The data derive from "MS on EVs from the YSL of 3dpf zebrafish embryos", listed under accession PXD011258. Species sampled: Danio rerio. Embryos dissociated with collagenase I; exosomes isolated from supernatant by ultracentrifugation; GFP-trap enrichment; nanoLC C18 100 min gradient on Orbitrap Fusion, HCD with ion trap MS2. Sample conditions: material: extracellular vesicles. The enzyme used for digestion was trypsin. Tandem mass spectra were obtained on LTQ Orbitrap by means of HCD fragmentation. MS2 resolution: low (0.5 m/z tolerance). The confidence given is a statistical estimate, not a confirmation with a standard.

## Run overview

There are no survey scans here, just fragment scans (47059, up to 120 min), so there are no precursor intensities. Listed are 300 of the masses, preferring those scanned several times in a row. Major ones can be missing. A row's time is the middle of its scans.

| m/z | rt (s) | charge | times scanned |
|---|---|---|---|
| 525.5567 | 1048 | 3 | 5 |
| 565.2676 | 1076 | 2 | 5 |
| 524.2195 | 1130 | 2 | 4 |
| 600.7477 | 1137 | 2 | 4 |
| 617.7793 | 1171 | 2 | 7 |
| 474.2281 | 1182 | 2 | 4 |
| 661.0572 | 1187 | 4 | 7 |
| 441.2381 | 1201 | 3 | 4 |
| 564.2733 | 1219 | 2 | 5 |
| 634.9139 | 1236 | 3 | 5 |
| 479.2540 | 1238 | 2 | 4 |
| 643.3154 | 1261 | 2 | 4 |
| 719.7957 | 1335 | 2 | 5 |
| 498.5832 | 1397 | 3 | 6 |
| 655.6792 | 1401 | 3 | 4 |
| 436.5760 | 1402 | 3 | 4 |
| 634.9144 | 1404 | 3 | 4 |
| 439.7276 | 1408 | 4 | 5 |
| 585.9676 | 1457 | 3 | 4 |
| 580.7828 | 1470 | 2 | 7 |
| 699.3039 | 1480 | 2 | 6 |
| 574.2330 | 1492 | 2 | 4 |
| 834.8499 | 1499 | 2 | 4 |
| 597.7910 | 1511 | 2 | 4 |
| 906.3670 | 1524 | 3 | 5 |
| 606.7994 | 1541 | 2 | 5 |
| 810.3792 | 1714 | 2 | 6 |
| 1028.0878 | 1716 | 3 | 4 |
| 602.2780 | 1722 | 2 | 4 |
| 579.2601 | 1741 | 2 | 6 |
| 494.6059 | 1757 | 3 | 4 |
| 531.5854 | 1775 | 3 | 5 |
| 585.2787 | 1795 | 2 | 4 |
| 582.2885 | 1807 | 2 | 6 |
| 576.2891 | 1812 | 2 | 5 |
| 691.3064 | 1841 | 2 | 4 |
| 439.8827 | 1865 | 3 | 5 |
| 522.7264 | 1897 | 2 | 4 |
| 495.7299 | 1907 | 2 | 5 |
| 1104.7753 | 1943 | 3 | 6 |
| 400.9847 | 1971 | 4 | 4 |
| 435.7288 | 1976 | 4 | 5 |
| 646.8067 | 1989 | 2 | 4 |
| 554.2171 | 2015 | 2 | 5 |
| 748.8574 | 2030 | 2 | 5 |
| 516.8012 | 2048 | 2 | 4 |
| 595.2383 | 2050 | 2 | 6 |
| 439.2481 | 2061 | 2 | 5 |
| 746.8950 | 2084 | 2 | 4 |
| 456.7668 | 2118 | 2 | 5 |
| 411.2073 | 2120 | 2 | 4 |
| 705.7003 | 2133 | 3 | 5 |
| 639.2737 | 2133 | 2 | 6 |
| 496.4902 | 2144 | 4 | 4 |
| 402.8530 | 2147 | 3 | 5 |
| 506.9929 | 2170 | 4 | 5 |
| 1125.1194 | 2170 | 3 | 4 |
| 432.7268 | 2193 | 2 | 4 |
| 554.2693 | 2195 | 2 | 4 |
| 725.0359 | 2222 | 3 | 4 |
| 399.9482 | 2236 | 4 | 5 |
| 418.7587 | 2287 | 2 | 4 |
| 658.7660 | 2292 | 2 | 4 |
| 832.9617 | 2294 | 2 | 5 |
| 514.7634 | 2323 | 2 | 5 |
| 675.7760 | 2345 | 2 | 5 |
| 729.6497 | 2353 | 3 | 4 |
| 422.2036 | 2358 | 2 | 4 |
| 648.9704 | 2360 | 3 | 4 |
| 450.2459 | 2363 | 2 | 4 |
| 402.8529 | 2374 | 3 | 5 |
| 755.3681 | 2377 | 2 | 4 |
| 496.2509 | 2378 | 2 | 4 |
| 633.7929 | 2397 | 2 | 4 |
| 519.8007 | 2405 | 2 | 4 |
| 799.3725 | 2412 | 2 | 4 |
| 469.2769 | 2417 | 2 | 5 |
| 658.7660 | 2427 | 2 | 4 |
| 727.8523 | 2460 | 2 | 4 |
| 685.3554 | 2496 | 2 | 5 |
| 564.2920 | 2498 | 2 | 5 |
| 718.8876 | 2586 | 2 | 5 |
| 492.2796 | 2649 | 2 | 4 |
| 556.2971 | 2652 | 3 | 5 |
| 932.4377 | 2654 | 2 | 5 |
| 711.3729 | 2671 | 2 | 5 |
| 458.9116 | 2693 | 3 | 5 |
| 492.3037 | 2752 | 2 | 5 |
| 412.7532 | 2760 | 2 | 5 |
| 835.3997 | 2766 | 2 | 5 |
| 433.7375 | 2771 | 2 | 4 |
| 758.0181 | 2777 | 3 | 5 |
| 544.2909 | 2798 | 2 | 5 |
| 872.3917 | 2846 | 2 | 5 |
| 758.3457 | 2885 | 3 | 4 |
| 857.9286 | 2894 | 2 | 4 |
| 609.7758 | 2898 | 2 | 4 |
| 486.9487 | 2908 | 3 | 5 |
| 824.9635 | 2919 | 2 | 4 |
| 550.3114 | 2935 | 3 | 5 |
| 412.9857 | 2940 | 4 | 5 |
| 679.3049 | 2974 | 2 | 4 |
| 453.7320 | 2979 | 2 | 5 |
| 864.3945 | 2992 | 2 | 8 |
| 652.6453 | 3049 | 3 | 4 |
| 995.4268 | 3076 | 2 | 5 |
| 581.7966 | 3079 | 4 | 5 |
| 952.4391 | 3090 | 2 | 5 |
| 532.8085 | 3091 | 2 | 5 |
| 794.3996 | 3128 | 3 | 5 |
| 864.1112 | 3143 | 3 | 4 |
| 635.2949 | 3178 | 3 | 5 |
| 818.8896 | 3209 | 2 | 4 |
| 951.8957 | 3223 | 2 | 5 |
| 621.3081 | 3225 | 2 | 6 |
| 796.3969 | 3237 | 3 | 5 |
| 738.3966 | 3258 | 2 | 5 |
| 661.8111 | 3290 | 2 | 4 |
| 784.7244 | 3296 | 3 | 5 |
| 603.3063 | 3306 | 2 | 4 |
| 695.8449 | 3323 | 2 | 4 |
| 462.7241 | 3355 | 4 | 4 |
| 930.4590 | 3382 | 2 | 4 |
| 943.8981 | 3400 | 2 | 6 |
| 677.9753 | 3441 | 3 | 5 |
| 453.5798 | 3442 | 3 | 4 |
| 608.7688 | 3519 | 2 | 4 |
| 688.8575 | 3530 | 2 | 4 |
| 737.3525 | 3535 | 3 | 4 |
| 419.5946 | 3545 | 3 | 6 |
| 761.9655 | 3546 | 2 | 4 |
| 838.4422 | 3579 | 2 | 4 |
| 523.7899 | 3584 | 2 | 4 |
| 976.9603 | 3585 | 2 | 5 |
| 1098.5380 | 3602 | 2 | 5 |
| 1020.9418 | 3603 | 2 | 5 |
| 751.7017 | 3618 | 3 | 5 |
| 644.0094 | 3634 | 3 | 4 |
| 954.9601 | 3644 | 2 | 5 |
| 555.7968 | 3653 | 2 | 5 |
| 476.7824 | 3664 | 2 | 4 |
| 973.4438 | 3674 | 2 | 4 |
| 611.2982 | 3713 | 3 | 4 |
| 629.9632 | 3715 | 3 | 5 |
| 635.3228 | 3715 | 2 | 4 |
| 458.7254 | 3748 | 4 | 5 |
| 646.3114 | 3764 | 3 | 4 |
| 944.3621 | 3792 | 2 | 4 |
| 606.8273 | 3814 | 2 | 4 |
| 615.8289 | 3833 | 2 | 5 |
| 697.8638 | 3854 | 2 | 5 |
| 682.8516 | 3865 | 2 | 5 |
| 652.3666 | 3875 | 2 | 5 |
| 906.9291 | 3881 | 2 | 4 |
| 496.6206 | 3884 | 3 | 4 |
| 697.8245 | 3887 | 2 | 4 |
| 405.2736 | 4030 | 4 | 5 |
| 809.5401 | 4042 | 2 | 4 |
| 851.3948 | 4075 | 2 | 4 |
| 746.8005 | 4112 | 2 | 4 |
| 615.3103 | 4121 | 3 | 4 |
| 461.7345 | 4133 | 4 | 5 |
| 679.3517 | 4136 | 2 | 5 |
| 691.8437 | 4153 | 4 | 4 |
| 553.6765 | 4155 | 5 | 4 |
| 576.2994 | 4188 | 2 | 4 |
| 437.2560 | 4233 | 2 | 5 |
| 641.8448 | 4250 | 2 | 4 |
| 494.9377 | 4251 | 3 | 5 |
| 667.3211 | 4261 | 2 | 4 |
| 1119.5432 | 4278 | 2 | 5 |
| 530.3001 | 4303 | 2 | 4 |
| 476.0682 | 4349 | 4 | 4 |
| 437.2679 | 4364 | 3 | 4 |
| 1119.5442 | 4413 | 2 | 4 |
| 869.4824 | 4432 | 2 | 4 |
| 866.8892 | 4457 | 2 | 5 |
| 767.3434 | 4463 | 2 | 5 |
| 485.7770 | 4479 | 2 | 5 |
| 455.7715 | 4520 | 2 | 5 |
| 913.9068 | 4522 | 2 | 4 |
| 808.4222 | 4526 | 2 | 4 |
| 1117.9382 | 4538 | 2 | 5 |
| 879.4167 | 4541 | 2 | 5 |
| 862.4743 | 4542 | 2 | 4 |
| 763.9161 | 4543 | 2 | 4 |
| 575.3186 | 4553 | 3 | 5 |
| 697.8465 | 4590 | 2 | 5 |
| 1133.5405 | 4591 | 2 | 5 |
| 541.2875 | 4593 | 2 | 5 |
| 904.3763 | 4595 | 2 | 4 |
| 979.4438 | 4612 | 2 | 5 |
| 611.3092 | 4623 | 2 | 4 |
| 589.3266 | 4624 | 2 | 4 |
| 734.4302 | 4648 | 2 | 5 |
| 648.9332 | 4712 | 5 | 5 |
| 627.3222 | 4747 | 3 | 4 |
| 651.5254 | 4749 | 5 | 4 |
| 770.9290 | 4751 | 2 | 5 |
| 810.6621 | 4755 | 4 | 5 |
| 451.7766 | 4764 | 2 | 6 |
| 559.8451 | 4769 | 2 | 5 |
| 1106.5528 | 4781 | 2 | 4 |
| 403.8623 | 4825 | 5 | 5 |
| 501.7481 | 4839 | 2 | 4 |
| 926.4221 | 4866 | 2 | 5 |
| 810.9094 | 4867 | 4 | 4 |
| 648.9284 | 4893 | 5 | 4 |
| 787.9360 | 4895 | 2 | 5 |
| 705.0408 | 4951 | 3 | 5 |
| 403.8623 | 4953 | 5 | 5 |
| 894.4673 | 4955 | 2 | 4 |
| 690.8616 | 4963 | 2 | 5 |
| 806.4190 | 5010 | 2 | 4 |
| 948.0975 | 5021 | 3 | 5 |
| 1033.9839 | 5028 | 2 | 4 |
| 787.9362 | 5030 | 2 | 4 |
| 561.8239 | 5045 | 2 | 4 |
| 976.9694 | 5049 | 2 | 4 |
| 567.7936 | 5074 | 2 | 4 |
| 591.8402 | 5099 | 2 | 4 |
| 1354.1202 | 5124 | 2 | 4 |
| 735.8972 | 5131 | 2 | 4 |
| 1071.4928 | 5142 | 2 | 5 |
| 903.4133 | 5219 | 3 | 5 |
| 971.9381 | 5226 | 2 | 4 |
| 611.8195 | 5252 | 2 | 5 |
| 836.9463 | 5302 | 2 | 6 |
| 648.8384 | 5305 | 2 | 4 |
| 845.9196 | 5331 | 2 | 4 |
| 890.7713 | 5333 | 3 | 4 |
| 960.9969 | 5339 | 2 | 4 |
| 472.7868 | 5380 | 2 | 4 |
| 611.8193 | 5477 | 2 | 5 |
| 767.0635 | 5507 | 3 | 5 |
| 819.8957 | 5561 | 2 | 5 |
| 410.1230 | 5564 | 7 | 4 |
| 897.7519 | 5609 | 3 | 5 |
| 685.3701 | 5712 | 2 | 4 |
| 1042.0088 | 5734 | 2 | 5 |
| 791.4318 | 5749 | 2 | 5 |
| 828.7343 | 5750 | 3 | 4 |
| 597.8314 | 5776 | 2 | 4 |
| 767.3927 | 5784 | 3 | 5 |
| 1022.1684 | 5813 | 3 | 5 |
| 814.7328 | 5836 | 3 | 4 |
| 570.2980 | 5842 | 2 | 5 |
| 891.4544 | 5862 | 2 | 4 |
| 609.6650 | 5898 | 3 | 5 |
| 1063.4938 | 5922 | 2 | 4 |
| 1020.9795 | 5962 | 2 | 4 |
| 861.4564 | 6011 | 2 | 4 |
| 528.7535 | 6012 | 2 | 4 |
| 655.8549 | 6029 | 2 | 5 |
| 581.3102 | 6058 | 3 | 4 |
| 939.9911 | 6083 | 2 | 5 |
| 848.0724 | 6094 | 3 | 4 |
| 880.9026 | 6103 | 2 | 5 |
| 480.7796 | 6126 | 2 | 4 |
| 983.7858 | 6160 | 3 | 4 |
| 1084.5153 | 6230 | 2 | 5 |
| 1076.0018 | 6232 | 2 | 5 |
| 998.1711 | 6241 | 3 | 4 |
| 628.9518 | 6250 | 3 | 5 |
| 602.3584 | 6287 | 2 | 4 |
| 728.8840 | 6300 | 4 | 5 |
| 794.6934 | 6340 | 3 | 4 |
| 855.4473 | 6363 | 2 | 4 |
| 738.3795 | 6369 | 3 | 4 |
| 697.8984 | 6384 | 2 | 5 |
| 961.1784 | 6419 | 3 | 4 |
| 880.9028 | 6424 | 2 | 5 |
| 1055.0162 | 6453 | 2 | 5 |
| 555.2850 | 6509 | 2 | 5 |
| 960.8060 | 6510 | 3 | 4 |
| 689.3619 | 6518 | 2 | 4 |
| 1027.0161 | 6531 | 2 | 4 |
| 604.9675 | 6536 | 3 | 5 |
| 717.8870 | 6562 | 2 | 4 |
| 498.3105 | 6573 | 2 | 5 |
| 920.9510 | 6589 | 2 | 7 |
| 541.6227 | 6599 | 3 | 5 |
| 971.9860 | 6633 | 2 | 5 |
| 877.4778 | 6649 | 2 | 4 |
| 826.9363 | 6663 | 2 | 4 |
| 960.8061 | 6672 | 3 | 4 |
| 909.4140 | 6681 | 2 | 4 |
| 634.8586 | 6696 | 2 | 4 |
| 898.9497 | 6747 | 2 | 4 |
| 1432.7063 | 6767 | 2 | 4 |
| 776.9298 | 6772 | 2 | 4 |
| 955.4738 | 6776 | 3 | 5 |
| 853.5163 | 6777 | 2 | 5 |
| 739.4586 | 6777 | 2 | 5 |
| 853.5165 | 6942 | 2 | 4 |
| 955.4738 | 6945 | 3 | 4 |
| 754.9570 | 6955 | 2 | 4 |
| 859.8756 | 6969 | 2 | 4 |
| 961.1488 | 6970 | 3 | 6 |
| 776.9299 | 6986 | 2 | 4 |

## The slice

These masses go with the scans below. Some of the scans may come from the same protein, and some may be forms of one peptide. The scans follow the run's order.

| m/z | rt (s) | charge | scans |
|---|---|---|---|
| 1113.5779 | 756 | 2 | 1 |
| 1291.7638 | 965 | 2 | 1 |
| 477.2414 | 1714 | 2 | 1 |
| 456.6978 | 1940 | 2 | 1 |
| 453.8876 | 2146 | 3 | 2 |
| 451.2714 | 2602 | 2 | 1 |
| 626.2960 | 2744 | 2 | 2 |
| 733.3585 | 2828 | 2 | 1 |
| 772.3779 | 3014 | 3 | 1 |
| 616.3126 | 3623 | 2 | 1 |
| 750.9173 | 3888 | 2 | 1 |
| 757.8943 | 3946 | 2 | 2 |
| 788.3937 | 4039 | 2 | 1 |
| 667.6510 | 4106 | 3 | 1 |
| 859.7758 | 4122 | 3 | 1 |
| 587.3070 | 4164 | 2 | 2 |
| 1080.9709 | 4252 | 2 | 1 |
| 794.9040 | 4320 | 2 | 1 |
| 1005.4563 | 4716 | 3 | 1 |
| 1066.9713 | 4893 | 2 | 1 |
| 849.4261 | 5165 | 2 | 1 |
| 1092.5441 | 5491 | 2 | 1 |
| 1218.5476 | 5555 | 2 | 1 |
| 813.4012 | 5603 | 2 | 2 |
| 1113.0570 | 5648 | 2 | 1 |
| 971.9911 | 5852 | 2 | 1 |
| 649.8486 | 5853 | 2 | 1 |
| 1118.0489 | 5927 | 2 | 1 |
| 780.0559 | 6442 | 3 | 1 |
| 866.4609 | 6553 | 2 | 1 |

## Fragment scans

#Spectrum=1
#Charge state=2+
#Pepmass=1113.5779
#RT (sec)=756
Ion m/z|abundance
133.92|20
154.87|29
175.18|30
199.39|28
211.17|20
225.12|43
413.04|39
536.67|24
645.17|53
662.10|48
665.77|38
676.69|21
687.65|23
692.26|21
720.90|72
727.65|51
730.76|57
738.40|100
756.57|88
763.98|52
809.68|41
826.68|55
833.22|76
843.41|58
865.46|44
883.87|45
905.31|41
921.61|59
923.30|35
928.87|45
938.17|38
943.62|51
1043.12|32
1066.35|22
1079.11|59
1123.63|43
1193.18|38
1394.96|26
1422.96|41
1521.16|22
Assignment: none found

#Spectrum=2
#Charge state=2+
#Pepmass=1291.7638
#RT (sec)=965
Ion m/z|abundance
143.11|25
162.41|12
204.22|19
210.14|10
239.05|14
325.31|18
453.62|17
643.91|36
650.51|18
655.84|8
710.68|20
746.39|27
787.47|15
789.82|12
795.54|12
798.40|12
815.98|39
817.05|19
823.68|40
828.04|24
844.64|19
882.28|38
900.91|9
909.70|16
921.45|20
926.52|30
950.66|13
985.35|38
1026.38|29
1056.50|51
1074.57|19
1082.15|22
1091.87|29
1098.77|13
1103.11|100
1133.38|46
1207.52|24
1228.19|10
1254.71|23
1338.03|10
Assignment: no confident match

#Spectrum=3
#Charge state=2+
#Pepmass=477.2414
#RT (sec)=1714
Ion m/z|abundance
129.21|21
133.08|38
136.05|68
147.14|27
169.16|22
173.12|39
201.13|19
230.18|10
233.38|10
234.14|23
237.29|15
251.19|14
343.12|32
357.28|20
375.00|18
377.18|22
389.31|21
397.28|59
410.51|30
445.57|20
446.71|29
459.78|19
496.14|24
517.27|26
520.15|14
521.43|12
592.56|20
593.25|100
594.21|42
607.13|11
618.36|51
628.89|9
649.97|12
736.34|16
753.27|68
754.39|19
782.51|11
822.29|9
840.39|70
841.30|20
Assignment: LSC(cam)PVYSK [0.99]
From: Gal_Lectin domain-containing protein precursor (si:ch211-226h8.8, A8WG67)
Ions assigned: y5 at 593.25; y7 at 840.39; y6 at 753.27; immonium Y at 136.05; y3 at 397.28; y5 isotope at 594.21; a2 at 173.12; b3-H2O at 343.12; y1 at 147.14; y4 at 496.14; y2 at 234.14; y6++ at 377.18; y7 isotope at 841.30; b2 at 201.13; y6 isotope at 754.39; y6-NH3 at 736.34

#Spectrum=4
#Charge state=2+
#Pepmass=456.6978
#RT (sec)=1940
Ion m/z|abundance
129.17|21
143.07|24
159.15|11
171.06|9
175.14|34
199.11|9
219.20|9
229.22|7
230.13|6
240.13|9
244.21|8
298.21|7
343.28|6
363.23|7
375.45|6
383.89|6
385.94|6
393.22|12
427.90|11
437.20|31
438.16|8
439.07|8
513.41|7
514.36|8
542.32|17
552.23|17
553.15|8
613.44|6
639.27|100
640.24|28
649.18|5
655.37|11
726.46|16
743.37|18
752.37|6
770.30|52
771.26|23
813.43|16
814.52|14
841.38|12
Assignment: AAMSDFDR [0.99]
From: Large ribosomal subunit protein eL14 (rpl14, Q6DRN7)
Ions assigned: y5 at 639.27; y6 at 770.30; y1 at 175.14; y3 at 437.20; y5 isotope at 640.24; b2 at 143.07; y6 isotope at 771.26; y4 at 552.23; y7 at 841.38; y4 isotope at 553.15; y3 isotope at 438.16; b4-H2O at 343.28; y6++ at 385.94; y6-H2O at 752.37

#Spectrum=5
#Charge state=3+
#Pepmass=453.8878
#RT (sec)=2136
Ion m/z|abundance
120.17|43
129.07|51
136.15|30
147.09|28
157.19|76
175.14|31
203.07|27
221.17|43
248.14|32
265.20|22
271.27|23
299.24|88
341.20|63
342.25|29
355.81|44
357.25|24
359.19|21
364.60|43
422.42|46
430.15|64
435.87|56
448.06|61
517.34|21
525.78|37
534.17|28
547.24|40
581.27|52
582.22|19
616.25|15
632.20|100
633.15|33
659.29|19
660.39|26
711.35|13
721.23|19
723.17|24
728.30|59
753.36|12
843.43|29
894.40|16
Assignment: RAAMSDFDRYK [0.99]
From: Large ribosomal subunit protein eL14 (rpl14, Q6DRN7)
Ions assigned: b6 at 632.20; b3 at 299.24; b4 at 430.15; y5 at 728.30; y4 at 581.27; a1 or y1-H2O at 129.07; y6++ at 422.42; y5++ at 364.60; immonium F at 120.17; b9++ at 525.78; b6 isotope at 633.15; immonium Y at 136.15; y6 at 843.43; y1 at 147.09; y4 isotope at 582.22; b8 at 894.40; y5-NH3 at 711.35

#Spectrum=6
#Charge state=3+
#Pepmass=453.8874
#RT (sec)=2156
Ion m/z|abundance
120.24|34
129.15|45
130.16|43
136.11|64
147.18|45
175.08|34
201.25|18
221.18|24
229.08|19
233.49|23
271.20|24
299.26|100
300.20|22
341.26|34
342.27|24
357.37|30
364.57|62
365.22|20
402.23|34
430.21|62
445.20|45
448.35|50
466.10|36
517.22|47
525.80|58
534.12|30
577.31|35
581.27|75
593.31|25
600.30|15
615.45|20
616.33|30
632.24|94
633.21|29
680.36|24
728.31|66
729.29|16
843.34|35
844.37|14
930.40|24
The same precursor as scan 5 and at about the same time. Recurring here: scan 5's b4, b6, b9++, y1, y4, y5, y5++ and y6.
Assignment: RAAMSDFDRYK [0.99]
From: Large ribosomal subunit protein eL14 (rpl14, Q6DRN7)
Ions assigned: b3 at 299.26; b6 at 632.24; y4 at 581.27; y5 at 728.31; immonium Y at 136.11; y5++ at 364.57; b4 at 430.21; b9++ at 525.80; b5 at 517.22; y1 at 147.18; a1 or y1-H2O at 129.15; y3 or y7++ at 466.10; y6 at 843.34; immonium F at 120.24; b6 isotope at 633.21; y10-H2O++ at 593.31; y7 at 930.40; a3 at 271.20; y5 isotope at 729.29; y6 isotope at 844.37

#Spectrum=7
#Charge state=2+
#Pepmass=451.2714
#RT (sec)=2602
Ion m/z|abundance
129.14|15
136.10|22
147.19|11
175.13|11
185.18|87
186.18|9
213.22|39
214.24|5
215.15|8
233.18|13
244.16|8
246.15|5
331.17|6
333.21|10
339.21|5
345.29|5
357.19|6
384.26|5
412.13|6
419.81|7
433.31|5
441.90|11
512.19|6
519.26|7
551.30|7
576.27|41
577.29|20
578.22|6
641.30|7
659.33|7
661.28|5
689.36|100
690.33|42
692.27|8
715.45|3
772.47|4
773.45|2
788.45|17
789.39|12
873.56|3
Assignment: IVIGGESVK [0.99]
From: Aldehyde dehydrogenase (aldh3b1, Q7ZU10)
Ions assigned: y7 at 689.36; a2 at 185.18; y7 isotope at 690.33; y6 at 576.27; b2 at 213.22; y6 isotope at 577.29; y8 at 788.45; y1-H2O at 129.14; y1 at 147.19; y3 at 333.21; y5 at 519.26; b6-H2O at 551.30; y7++ at 345.29; y2 at 246.15

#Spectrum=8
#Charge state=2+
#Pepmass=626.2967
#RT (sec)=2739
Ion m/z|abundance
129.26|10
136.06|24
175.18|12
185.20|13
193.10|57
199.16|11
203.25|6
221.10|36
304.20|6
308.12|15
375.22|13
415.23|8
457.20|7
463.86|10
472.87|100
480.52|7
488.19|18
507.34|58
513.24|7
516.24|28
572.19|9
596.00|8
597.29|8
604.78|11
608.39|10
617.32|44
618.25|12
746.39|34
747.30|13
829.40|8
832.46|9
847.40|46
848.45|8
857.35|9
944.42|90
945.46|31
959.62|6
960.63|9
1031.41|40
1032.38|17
Assignment: GYSPTEELAER [0.99]
From: Carboxylic ester hydrolase (si:ch211-71n6.4, A0A0R4IYT8)
Ions assigned: y8++ at 472.87; y8 at 944.42; a2 at 193.10; y7 at 847.40; y9 at 1031.41; b2 at 221.10; y6 at 746.39; y8 isotope at 945.46; y9++ at 516.24; immonium Y at 136.06; y4 or b5-H2O at 488.19; y9 isotope at 1032.38; b3 at 308.12; y3 at 375.22; y6 isotope at 747.30; y1 at 175.18; y8-H2O++ at 463.86; y7 isotope at 848.45; y7-H2O at 829.40; y7-H2O++ at 415.23; y2 at 304.20; b2-H2O at 203.25

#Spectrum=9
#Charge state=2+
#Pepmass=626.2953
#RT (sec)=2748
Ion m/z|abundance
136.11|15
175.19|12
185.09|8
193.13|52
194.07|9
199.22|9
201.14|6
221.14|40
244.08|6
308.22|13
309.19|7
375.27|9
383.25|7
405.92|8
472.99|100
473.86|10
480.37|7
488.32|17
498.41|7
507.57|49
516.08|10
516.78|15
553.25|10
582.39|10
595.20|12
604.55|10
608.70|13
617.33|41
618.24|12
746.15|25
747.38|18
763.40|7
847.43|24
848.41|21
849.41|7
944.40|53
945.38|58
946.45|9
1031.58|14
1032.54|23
The same precursor as scan 8 and at about the same time. The peaks in common include scan 8's b2, b3, y1, y3, y7, y8, y8++ and y9.
Assignment: GYSPTEELAER [0.99]
From: Carboxylic ester hydrolase (si:ch211-71n6.4, A0A0R4IYT8)
Ions assigned: y8++ at 472.99; y8 at 944.40; a2 at 193.13; b2 at 221.14; y7 at 847.43; y4 at 488.32; immonium Y at 136.11; y9 at 1031.58; b3 at 308.22; y1 at 175.19; y3 at 375.27

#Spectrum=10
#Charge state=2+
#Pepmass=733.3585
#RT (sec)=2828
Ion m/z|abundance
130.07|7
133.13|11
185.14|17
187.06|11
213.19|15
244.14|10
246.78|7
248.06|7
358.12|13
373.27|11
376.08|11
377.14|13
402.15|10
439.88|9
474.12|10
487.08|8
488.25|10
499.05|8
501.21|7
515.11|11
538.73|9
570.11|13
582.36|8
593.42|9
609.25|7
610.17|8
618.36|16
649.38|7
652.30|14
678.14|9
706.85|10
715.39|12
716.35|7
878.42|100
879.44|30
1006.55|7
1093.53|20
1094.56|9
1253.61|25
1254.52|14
Assignment: VIC(cam)SQPESYNLR [0.99]
From: Tyrosinase (tyr, A0A8M1PAD4)
Ions assigned: y7 at 878.42; y7 isotope at 879.44; y10 at 1253.61; y9 at 1093.53; a2 at 185.14; y10-H2O++ at 618.36; b2 at 213.19; y10 isotope at 1254.52; y5 at 652.30; b3 at 373.27; y3 at 402.15; y9 isotope at 1094.56; y7++ at 439.88; y8 at 1006.55

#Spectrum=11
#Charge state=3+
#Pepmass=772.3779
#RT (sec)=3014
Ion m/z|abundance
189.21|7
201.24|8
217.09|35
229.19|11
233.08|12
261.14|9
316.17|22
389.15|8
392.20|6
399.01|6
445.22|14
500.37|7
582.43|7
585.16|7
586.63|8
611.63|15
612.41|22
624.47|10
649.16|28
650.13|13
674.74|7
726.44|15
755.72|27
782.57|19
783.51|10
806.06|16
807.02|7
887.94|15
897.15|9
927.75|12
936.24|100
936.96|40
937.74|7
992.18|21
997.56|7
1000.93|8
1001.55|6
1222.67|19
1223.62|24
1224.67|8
Assignment: TDVEPYTGDDPQNTPSVRPVK [0.90]
From: Phosphatidylinositol glycan anchor biosynthesis, class T (pigt, A0A2R8Q264)
Ions assigned: y17++ at 936.24; b2 at 217.09; y14++ at 755.72; b3 at 316.17; y11 at 1222.67; y7 at 782.57; y15++ at 806.06; y16++ at 887.94; b4 at 445.22; y2-NH3 at 229.19; y17+++ at 624.47; y7 isotope at 783.51; y18++ at 1000.93; y9 at 997.56; a2 at 189.21

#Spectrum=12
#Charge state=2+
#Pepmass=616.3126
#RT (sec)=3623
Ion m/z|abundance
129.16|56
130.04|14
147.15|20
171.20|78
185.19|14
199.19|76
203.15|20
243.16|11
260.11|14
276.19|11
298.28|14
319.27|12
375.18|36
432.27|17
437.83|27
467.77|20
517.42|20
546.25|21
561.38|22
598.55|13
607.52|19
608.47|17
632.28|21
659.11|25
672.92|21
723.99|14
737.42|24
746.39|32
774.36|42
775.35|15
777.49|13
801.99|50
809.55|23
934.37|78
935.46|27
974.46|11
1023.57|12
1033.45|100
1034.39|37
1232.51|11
Assignment: VVVC(cam)DLGNPMK [0.99]
From: Integrin alpha V (itgav, Q3LTM3)
Ions assigned: y9 at 1033.45; y8 at 934.37; a2 at 171.20; b2 at 199.19; y1-H2O at 129.16; y7 at 774.36; y9 isotope at 1034.39; y3 at 375.18; y8 isotope at 935.46; y5 at 546.25; y9++ at 517.42; y1 at 147.15; y8++ at 467.77; p-H2O++ at 607.52; y7 isotope at 775.35; b3 at 298.28; y2-H2O at 260.11

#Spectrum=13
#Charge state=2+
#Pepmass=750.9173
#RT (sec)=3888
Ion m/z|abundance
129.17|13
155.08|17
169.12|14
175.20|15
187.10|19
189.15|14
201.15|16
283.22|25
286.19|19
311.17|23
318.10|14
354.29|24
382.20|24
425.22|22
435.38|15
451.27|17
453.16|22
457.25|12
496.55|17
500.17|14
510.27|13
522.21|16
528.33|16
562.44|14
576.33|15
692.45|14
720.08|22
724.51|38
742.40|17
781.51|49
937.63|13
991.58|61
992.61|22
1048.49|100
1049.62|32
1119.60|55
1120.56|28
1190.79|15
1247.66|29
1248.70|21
Assignment: GPVGAAGPLGPVGPAGAR [0.99]
From: Collagen alpha-1(XII) chain (col12a1a, A0AB32TBL0)
Ions assigned: y12 at 1048.49; y11 at 991.58; y13 at 1119.60; y9 at 781.51; y8 at 724.51; y12 isotope at 1049.62; y15 at 1247.66; y13 isotope at 1120.56; a4 at 283.22; b5 at 382.20; a5 at 354.29; b4 at 311.17; b6 at 453.16; a6 at 425.22; y11 isotope at 992.61; y15 isotope at 1248.70; y3-NH3 at 286.19; y11++ at 496.55; b2 at 155.08; y6 at 528.33; y14 at 1190.79; y1 at 175.20; a9 at 692.45; b7 at 510.27

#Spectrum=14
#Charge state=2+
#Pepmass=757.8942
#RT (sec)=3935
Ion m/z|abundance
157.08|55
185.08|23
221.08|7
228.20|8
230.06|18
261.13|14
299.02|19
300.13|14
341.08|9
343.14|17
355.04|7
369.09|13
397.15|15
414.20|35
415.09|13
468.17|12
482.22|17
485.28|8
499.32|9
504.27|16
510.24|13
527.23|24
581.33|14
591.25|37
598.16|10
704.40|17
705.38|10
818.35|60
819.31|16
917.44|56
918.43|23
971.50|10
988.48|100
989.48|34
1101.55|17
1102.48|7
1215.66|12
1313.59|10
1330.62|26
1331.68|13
Assignment: not identified

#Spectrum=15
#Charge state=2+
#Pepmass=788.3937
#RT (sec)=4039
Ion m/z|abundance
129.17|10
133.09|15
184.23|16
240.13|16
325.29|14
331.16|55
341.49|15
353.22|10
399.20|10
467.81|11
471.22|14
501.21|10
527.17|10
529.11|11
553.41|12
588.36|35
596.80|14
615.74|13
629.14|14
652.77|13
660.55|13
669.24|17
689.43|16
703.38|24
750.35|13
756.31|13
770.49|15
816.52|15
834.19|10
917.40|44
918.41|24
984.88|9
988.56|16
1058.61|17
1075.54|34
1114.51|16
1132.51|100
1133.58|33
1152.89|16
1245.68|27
Assignment: LGC(cam)IGSATLDGENIR [0.99]
From: Uncharacterized protein si:dkey-88l16.3 isoform X1 (si:dkey-88l16.3, A0AC58GLH5)
Ions assigned: y11 at 1132.51; b3 at 331.16; y8 at 917.40; y5 or b6 at 588.36; y10 at 1075.54; y11 isotope at 1133.58; y12 at 1245.68; y8 isotope at 918.41; y6 at 703.38; y10-NH3 at 1058.61; y9 or b10 at 988.56; y11-H2O at 1114.51; y7 at 816.52; b5 at 501.21

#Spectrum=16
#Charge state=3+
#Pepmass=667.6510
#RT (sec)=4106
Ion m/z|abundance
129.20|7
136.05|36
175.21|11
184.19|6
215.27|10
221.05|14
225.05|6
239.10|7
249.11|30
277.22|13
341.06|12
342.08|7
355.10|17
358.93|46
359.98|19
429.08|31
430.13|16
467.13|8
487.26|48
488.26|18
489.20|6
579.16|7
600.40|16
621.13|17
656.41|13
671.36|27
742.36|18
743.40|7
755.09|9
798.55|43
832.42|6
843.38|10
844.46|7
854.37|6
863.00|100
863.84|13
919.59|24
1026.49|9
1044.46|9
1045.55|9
Assignment: YLESVRPLMNDSEYER [0.99]
From: Carnitine O-palmitoyltransferase 1, liver isoform (LOC100333227, A0AC58ISI1)
Ions assigned: y14++ at 863.00; y13++ or y6 at 798.55; immonium Y at 136.05; a2 at 249.11; y15++ at 919.59; b2 at 277.22; y1 at 175.21; y12++ at 755.09; y8-NH3 at 1026.49; y3 at 467.13

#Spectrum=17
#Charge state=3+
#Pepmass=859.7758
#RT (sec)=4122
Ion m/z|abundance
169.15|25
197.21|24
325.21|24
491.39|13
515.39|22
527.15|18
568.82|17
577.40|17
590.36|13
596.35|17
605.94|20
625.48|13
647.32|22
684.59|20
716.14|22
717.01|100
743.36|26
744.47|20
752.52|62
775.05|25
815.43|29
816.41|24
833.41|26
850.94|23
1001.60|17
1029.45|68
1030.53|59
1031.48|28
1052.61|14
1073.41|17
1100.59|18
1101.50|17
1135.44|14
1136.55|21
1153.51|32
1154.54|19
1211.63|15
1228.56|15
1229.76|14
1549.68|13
Assignment: TEDIHLSQQTPVQAPVSVGVSQEK [0.90]
From: SUN domain-containing protein 1 (sun1b, E7EZV6)
Ions assigned: y10 at 1029.45; b10 at 1153.51; y8-H2O at 815.43; y8 at 833.41; b14++ at 775.05; y6 at 647.32; y10++ at 515.39; b10-NH3 at 1136.55; y12-H2O++ at 605.94; b10 isotope at 1154.54; y11 at 1100.59; b5 at 596.35; b10++ at 577.40; y12 at 1228.56; y12-NH3 at 1211.63; b9 at 1052.61; b10-H2O at 1135.44; y12 isotope at 1229.76; y5 at 590.36; y4 at 491.39

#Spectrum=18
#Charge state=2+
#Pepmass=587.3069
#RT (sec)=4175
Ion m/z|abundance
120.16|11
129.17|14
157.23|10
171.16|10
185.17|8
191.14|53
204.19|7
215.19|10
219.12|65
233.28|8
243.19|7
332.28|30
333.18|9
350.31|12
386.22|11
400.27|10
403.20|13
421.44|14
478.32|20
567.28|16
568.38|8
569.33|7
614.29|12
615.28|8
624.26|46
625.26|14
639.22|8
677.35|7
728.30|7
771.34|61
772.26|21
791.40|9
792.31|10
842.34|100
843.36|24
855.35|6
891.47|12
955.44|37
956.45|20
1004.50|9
Assignment: AFIAFGPHEGK [0.99]
From: Large ribosomal subunit protein eL14 (rpl14, Q6DRN7)
Ions assigned: y8 at 842.34; b2 at 219.12; y7 at 771.34; a2 at 191.14; y6 at 624.26; y9 at 955.44; b3 at 332.28; y8 isotope at 843.36; y7 isotope at 772.26; y9 isotope at 956.45; y9++ at 478.32; y5 at 567.28; b8++ or y8++ at 421.44; y6 isotope at 625.26; b4 at 403.20; y7++ at 386.22; immonium F at 120.16; y3 at 333.18; y5 isotope at 568.38; y2 at 204.19

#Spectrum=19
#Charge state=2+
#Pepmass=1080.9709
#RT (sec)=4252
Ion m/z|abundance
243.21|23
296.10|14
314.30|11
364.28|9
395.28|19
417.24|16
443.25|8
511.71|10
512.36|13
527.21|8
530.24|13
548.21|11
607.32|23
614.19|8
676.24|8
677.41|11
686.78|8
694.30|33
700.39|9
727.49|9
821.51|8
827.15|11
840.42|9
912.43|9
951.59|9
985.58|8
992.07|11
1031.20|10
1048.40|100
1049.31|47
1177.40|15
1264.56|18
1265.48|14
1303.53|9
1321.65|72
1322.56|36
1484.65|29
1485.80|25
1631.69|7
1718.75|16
Assignment: EALESFYGSEPQESPDYGR [0.99]
From: Aldehyde dehydrogenase (aldh3b1, Q7ZU10)
Ions assigned: y9 at 1048.40; y12 at 1321.65; y9 isotope at 1049.31; y12 isotope at 1322.56; y6 at 694.30; y13 at 1484.65; y13 isotope at 1485.80; y5 at 607.32; y3 at 395.28; y11 at 1264.56; y15 at 1718.75; y10 at 1177.40; b3-H2O at 296.10; y11 isotope at 1265.48; b5 at 530.24; b5-H2O at 512.36; b6 at 677.41; b3 at 314.30; y8 at 951.59; b7 at 840.42; y12-H2O at 1303.53; y6-H2O at 676.24; b4 at 443.25; y14 at 1631.69

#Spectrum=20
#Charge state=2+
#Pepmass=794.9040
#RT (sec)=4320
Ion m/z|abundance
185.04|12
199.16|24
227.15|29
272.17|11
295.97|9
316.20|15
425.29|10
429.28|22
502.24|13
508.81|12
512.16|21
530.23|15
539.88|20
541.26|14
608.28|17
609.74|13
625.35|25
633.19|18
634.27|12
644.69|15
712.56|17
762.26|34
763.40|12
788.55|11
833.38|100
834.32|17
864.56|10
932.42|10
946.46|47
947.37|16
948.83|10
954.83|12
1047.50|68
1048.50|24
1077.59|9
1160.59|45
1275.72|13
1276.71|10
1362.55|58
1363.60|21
Assignment: LLSDITIAESNC(cam)PR [0.99]
From: Uncharacterized protein col6a3 isoform X1 (col6a3, A0AC58GGD6)
Ions assigned: y7 at 833.38; y9 at 1047.50; y12 at 1362.55; y8 at 946.46; y10 at 1160.59; y6 at 762.26; b2 at 227.15; b6-H2O at 625.35; y9 isotope at 1048.50; a2 at 199.16; b4 at 429.28; y12 isotope at 1363.60; y5 at 633.19; y7 isotope at 834.32; y8 isotope at 947.37; y11 at 1275.72; y6 isotope at 763.40; y2 at 272.17; y11 isotope at 1276.71

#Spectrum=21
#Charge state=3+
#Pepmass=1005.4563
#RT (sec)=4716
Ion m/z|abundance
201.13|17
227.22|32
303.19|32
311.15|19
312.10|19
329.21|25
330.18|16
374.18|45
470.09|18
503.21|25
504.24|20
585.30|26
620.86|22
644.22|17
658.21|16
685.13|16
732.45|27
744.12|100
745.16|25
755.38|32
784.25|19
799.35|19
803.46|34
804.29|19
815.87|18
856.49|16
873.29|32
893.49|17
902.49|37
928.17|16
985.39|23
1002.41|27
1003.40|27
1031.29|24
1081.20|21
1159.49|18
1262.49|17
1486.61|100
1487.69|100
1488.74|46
Assignment: (ac)-MEAEQNQEVQEAVPETQEVAAQQEEK [0.99]
From: 2',3'-cyclic-nucleotide 3'-phosphodiesterase (cnp, A0AC58J1L0)
Ions assigned: y13 isotope at 1487.69; y13++ at 744.12; y13 at 1486.61; b3 at 374.18; y8 at 902.49; y7 at 803.46; b2 at 303.19; b7 at 873.29; b8 at 1002.41; y6 at 732.45; b4 at 503.21; y9 at 1031.29; b8-NH3 at 985.39; y7 isotope at 804.29; y10 at 1159.49; y5-NH3 at 644.22; y16++ at 893.49

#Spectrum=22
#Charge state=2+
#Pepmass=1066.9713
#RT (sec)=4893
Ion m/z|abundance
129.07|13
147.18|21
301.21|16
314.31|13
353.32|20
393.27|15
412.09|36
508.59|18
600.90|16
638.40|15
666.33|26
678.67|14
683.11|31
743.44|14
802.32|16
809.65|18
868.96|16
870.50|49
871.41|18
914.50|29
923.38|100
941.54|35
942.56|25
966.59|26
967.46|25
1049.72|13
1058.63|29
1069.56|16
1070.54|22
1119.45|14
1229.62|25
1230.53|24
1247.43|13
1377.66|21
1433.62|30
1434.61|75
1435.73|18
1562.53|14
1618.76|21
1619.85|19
Assignment: SNSPEGQGFC(cam)QAGFSADFVK [0.99]
From: Integrin alpha V (itgav, Q3LTM3)
Ions assigned: y17++ at 923.38; y8 at 870.50; y9 at 941.54; y13 at 1433.62; y6 at 666.33; y18++ at 966.59; y11 at 1229.62; y9 isotope at 942.56; y11 isotope at 1230.53; y1 at 147.18; y15 at 1618.76; y15 isotope at 1619.85; y8 isotope at 871.41; y10 at 1069.56; y3 at 393.27; y1-H2O at 129.07

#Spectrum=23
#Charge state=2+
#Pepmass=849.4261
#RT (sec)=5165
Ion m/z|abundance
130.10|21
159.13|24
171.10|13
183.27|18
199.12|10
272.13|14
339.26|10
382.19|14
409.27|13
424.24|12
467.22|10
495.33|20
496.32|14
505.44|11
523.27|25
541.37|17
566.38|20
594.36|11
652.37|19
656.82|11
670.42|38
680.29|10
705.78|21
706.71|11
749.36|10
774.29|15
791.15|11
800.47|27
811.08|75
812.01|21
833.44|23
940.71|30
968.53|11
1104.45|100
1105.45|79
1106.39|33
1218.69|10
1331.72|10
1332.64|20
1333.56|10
Assignment: VPGLNIPLC(cam)AAQC(cam)ER [0.60]
From: Carnitine O-palmitoyltransferase 1, liver isoform (LOC100333227, A0AC58ISI1), if the peptide is right
Ions assigned: y9 at 1104.45; y9 isotope at 1105.45; y8-H2O++ at 495.33; a6 at 566.38; b6 at 594.36; a4 at 339.26; y11 at 1331.72

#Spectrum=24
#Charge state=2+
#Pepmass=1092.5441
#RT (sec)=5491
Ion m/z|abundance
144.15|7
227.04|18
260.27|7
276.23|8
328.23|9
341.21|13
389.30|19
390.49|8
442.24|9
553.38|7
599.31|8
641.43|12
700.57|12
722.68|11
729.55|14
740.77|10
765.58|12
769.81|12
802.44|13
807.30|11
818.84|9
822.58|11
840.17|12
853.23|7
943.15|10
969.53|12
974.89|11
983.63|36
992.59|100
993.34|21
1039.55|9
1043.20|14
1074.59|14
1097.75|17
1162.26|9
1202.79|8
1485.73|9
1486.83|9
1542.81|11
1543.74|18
Assignment: VTPENTGPWSQEELQVLEK [0.99]
From: Mediator of RNA polymerase II transcription subunit 14 (med14, A0A8M1PFL7)
Ions assigned: y17++ at 992.59; y17-H2O++ at 983.63; y3 at 389.30; y9-H2O at 1097.75; y6 at 729.55; y18++ at 1043.20; y8-H2O at 969.53; y14++ at 822.58; y13 at 1542.81; y12 isotope at 1486.83; y12 at 1485.73; y5-NH3 at 599.31; y2 at 276.23; y10 at 1202.79

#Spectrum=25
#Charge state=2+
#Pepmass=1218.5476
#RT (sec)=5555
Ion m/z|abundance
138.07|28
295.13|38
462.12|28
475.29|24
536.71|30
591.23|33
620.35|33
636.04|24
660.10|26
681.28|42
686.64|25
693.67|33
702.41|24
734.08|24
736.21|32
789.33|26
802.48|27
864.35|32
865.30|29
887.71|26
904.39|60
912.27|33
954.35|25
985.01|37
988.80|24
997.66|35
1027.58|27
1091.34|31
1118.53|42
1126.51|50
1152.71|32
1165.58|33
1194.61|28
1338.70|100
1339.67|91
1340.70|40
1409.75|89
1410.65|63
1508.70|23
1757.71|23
Assignment: FFNSGQSC(cam)VAPDYVLC(cam)TDEVK [0.90]
From: Aldehyde dehydrogenase (aldh3b1, Q7ZU10)
Ions assigned: y11 at 1338.70; y11 isotope at 1339.67; y12 at 1409.75; y12 isotope at 1410.65; y9 at 1126.51; b6 at 681.28; b2 at 295.13; y5 at 591.23; y7 at 864.35; b9 at 1027.58; y13 at 1508.70

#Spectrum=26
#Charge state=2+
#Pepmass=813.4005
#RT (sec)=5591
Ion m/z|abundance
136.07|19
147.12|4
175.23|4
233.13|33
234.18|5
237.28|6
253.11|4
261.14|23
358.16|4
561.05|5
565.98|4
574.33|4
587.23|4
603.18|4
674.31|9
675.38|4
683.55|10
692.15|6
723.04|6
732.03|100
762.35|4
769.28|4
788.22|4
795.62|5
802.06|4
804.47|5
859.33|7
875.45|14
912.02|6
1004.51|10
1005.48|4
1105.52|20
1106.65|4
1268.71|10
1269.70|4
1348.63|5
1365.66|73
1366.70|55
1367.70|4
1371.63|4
Assignment: YPPYTESNLSWLR [0.99]
From: Aldehyde dehydrogenase (aldh3b1, Q7ZU10)
Ions assigned: y12++ at 732.03; y11 at 1365.66; y11 isotope at 1366.70; a2 at 233.13; b2 at 261.14; y9 at 1105.52; y7 at 875.45; y11++ at 683.55; y10 at 1268.71; y8 at 1004.51; y5 at 674.31; y12-H2O++ at 723.04; y11-NH3 at 1348.63; p-H2O++ at 804.47; y9 isotope at 1106.65; y1 at 175.23; y5 isotope at 675.38; b3 at 358.16; y8 isotope at 1005.48; y10 isotope at 1269.70

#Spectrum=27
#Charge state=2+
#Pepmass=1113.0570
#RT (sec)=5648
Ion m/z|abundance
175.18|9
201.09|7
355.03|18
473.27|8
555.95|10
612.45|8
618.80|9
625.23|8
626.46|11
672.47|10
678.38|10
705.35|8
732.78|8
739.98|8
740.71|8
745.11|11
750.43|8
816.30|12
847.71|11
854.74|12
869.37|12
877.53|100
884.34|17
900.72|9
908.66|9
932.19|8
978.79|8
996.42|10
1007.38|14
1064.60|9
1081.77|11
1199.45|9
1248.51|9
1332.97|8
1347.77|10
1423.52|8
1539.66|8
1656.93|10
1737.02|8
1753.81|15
Assignment: EQDVPPLVVAQAASDSINSER [0.90]
From: SUN domain-containing protein 1 (sun1b, E7EZV6)
Ions assigned: y17++ at 877.53; b3-H2O at 355.03; y17 at 1753.81; y16 at 1656.93; y13 at 1347.77; y1 at 175.18; y12 at 1248.51; y9 at 978.79; y12++ at 625.23; y6 at 705.35; y17-NH3 at 1737.02

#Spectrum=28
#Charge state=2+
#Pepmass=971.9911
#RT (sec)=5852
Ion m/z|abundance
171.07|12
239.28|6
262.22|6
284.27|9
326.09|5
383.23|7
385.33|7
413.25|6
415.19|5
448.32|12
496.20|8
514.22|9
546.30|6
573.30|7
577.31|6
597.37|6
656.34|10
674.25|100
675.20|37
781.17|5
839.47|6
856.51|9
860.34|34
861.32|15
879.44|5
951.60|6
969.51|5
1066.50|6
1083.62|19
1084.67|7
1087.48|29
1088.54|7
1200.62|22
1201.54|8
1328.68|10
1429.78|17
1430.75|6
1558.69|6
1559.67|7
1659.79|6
Assignment: VALTETQLNLWPEGEDK [0.99]
From: 2',3'-cyclic-nucleotide 3'-phosphodiesterase (cnp, A0AC58J1L0)
Ions assigned: y6 at 674.25; y6 isotope at 675.20; y7 at 860.34; y9 at 1087.48; y10 at 1200.62; b10 at 1083.62; y12 at 1429.78; y7 isotope at 861.32; y4 at 448.32; b2 at 171.07; y6-H2O at 656.34; y11 at 1328.68; b8 at 856.51; b5 at 514.22; b3 at 284.27; y10 isotope at 1201.54; b5-H2O at 496.20; y9 isotope at 1088.54; b10 isotope at 1084.67; b4 at 385.33; y2 at 262.22; y12 isotope at 1430.75; b6-H2O at 597.37; b8-NH3 at 839.47; y13 at 1558.69; y14 at 1659.79; b10-NH3 at 1066.50; y5 at 577.31

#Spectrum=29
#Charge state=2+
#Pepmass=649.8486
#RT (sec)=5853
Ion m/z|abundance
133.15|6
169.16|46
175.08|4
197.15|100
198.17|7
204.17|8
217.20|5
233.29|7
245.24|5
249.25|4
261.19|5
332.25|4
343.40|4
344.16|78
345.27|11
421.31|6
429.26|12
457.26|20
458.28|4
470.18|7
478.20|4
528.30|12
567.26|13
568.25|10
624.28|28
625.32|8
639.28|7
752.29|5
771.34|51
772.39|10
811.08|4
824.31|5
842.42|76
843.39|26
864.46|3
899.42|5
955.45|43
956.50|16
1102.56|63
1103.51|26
Relative to scan 18, this peptide measures about 125.08 Da heavier. The peaks in common include that scan's y2, y5, y6, y7, y8, y9 and y9++. Moved by the same mass: that scan's b2 to 344.16 (b3 here), b3 to 457.26 (b4 here), b4 to 528.30 (b5 here).
Assignment: (+26)-VAFIAFGPHEGK [0.85]
From: Large ribosomal subunit protein eL14 (rpl14, Q6DRN7)
Ions assigned: b2 at 197.15; b3 at 344.16; y8 at 842.42; y10 at 1102.56; y7 at 771.34; a2 at 169.16; y9 at 955.45; y6 at 624.28; y8 isotope at 843.39; y10 isotope at 1103.51; b4 at 457.26; y9 isotope at 956.50; y5 at 567.26; b5 at 528.30; a4 at 429.26; y7 isotope at 772.39; y2 at 204.17; y6 isotope at 625.32; y4 at 470.18; y8-H2O at 824.31; y9++ at 478.20; b4 isotope at 458.28

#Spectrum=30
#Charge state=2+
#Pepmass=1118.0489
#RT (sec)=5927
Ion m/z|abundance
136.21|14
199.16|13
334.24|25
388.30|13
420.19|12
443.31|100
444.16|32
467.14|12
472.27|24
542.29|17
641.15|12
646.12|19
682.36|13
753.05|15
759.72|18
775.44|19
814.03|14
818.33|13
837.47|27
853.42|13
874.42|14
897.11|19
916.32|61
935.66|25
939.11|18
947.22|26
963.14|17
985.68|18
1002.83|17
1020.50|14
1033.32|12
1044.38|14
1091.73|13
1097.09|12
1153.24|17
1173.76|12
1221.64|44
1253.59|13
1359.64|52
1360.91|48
Assignment: IGYAPTTGDPIEEFTTVPGNR [0.90]
From: Collagen alpha-1(XII) chain (col12a1a, A0AB32TBL0)
Ions assigned: y4 at 443.31; y17++ at 916.32; y12 at 1359.64; y4 isotope at 444.16; b3 at 334.24; y5 at 542.29; y9 at 1020.50; y8-NH3 at 874.42; immonium Y at 136.21; y19++ at 1033.32

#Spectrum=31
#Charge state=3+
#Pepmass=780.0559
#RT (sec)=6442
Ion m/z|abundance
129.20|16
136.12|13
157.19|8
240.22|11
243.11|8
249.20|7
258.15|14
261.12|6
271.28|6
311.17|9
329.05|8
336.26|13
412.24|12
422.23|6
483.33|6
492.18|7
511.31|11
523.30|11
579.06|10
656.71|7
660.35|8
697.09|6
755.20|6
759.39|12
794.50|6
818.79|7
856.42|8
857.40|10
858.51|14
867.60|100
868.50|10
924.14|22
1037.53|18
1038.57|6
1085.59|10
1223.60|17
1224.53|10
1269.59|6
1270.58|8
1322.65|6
Assignment: GVTAYLPGAGEVWYDVHTFQK [0.99]
From: Neutral alpha-glucosidase AB (ganabb, F1Q6Z9)
Ions assigned: y15++ at 867.60; y16++ at 924.14; y8 at 1037.53; y9 at 1223.60; a2 or y1-H2O at 129.20; b3 at 258.15; y15-H2O++ at 858.51; immonium Y at 136.12; y6 or b8 at 759.39; b3-H2O at 240.22; y4 at 523.30; y7-NH3 at 857.40; y15+++ at 579.06; y9 isotope at 1224.53; b4-H2O at 311.17; y5 at 660.35; b2 at 157.19; b4 at 329.05; y7-H2O at 856.42; b5 at 492.18; y14++ at 818.79; y3 at 422.23; y8 isotope at 1038.57; y10 at 1322.65

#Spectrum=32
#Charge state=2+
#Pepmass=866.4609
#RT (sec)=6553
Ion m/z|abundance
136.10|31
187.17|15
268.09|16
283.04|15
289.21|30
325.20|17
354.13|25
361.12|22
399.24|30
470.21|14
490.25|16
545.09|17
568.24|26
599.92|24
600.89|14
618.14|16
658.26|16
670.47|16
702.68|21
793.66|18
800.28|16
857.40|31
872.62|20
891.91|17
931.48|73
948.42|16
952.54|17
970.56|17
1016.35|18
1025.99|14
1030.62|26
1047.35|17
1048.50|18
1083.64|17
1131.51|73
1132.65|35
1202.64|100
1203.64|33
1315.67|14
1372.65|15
Assignment: LDSTIATVTQVLEEGR [0.99]
From: E3 ubiquitin-protein ligase TRIM71 (trim71, E7FAM5)
Ions assigned: y11 at 1202.64; y10 at 1131.51; y8 at 931.48; y10 isotope at 1132.65; y11 isotope at 1203.64; p-H2O++ at 857.40; b4-H2O at 399.24; y9 or b10 at 1030.62; y3 at 361.12; y6 or b7 at 702.68; y12++ at 658.26; y4 at 490.25; y12 at 1315.67

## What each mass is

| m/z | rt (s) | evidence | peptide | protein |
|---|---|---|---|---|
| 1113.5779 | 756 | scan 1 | unassigned | - |
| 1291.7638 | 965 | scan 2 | unassigned | - |
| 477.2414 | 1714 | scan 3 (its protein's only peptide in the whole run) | LSC(cam)PVYSK | si:ch211-226h8.8 (rests on one peptide) |
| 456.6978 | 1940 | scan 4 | AAMSDFDR | rpl14 |
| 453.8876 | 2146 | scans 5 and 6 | RAAMSDFDRYK | rpl14 |
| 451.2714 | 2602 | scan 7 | IVIGGESVK | aldh3b1 |
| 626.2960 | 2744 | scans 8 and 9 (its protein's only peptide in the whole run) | GYSPTEELAER | si:ch211-71n6.4 (rests on one peptide) |
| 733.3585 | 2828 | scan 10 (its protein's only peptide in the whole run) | VIC(cam)SQPESYNLR | tyr (rests on one peptide) |
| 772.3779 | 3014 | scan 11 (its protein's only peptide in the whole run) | TDVEPYTGDDPQNTPSVRPVK | pigt (rests on one peptide) |
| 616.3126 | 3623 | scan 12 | VVVC(cam)DLGNPMK | itgav |
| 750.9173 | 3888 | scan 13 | GPVGAAGPLGPVGPAGAR | col12a1a |
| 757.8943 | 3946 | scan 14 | unassigned | - |
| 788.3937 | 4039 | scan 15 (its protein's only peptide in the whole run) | LGC(cam)IGSATLDGENIR | si:dkey-88l16.3 (rests on one peptide) |
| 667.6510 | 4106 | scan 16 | YLESVRPLMNDSEYER | Carnitine O-palmitoyltransferase 1, liver isoform (A0AC58ISI1) |
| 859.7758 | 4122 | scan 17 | TEDIHLSQQTPVQAPVSVGVSQEK | sun1b |
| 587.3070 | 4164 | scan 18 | AFIAFGPHEGK | rpl14 |
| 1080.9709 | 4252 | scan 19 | EALESFYGSEPQESPDYGR | aldh3b1 |
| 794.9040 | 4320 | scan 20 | LLSDITIAESNC(cam)PR | col6a3 |
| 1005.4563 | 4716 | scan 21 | (ac)-MEAEQNQEVQEAVPETQEVAAQQEEK | cnp |
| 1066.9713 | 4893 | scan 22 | SNSPEGQGFC(cam)QAGFSADFVK | itgav |
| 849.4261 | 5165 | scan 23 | VPGLNIPLC(cam)AAQC(cam)ER (uncertain) | Carnitine O-palmitoyltransferase 1, liver isoform (A0AC58ISI1), if the peptide is right |
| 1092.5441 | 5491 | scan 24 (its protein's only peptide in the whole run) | VTPENTGPWSQEELQVLEK | med14 (rests on one peptide) |
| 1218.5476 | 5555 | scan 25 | FFNSGQSC(cam)VAPDYVLC(cam)TDEVK | aldh3b1 |
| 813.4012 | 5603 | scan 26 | YPPYTESNLSWLR | aldh3b1 |
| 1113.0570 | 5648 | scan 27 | EQDVPPLVVAQAASDSINSER | sun1b |
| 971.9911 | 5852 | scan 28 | VALTETQLNLWPEGEDK | cnp |
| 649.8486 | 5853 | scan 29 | (+26)-VAFIAFGPHEGK | rpl14 |
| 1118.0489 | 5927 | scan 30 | IGYAPTTGDPIEEFTTVPGNR | col12a1a |
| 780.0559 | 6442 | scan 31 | GVTAYLPGAGEVWYDVHTFQK | ganabb |
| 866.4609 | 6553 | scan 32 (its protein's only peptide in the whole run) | LDSTIATVTQVLEEGR | trim71 (rests on one peptide) |

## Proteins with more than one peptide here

- Scans 4, 5, 6, 18 and 29: 4 peptides of Large ribosomal subunit protein eL14 (rpl14, Q6DRN7). These scans cover residues 12-23 and 101-111 of its 139 residues.
- Scans 7, 19, 25 and 26: 4 peptides of Aldehyde dehydrogenase (aldh3b1, Q7ZU10). These scans cover residues 237-257, 266-284, 305-313 and 445-457 of its 473 residues.
- Scans 12 and 22: 2 peptides of Integrin alpha V (itgav, Q3LTM3). These scans cover residues 172-191 and 703-713 of its 1045 residues.
- Scans 13 and 30: 2 peptides of Collagen alpha-1(XII) chain (col12a1a, A0AB32TBL0). These scans cover residues 2056-2076 and 2828-2845 of its 3113 residues.
- Scans 17 and 27: 2 peptides of SUN domain-containing protein 1 (sun1b, E7EZV6). These scans cover residues 525-545 and 652-675 of its 997 residues.
- Scans 21 and 28: 2 peptides of 2',3'-cyclic-nucleotide 3'-phosphodiesterase (cnp, A0AC58J1L0). These scans cover residues 1-26 and 297-313 of its 424 residues.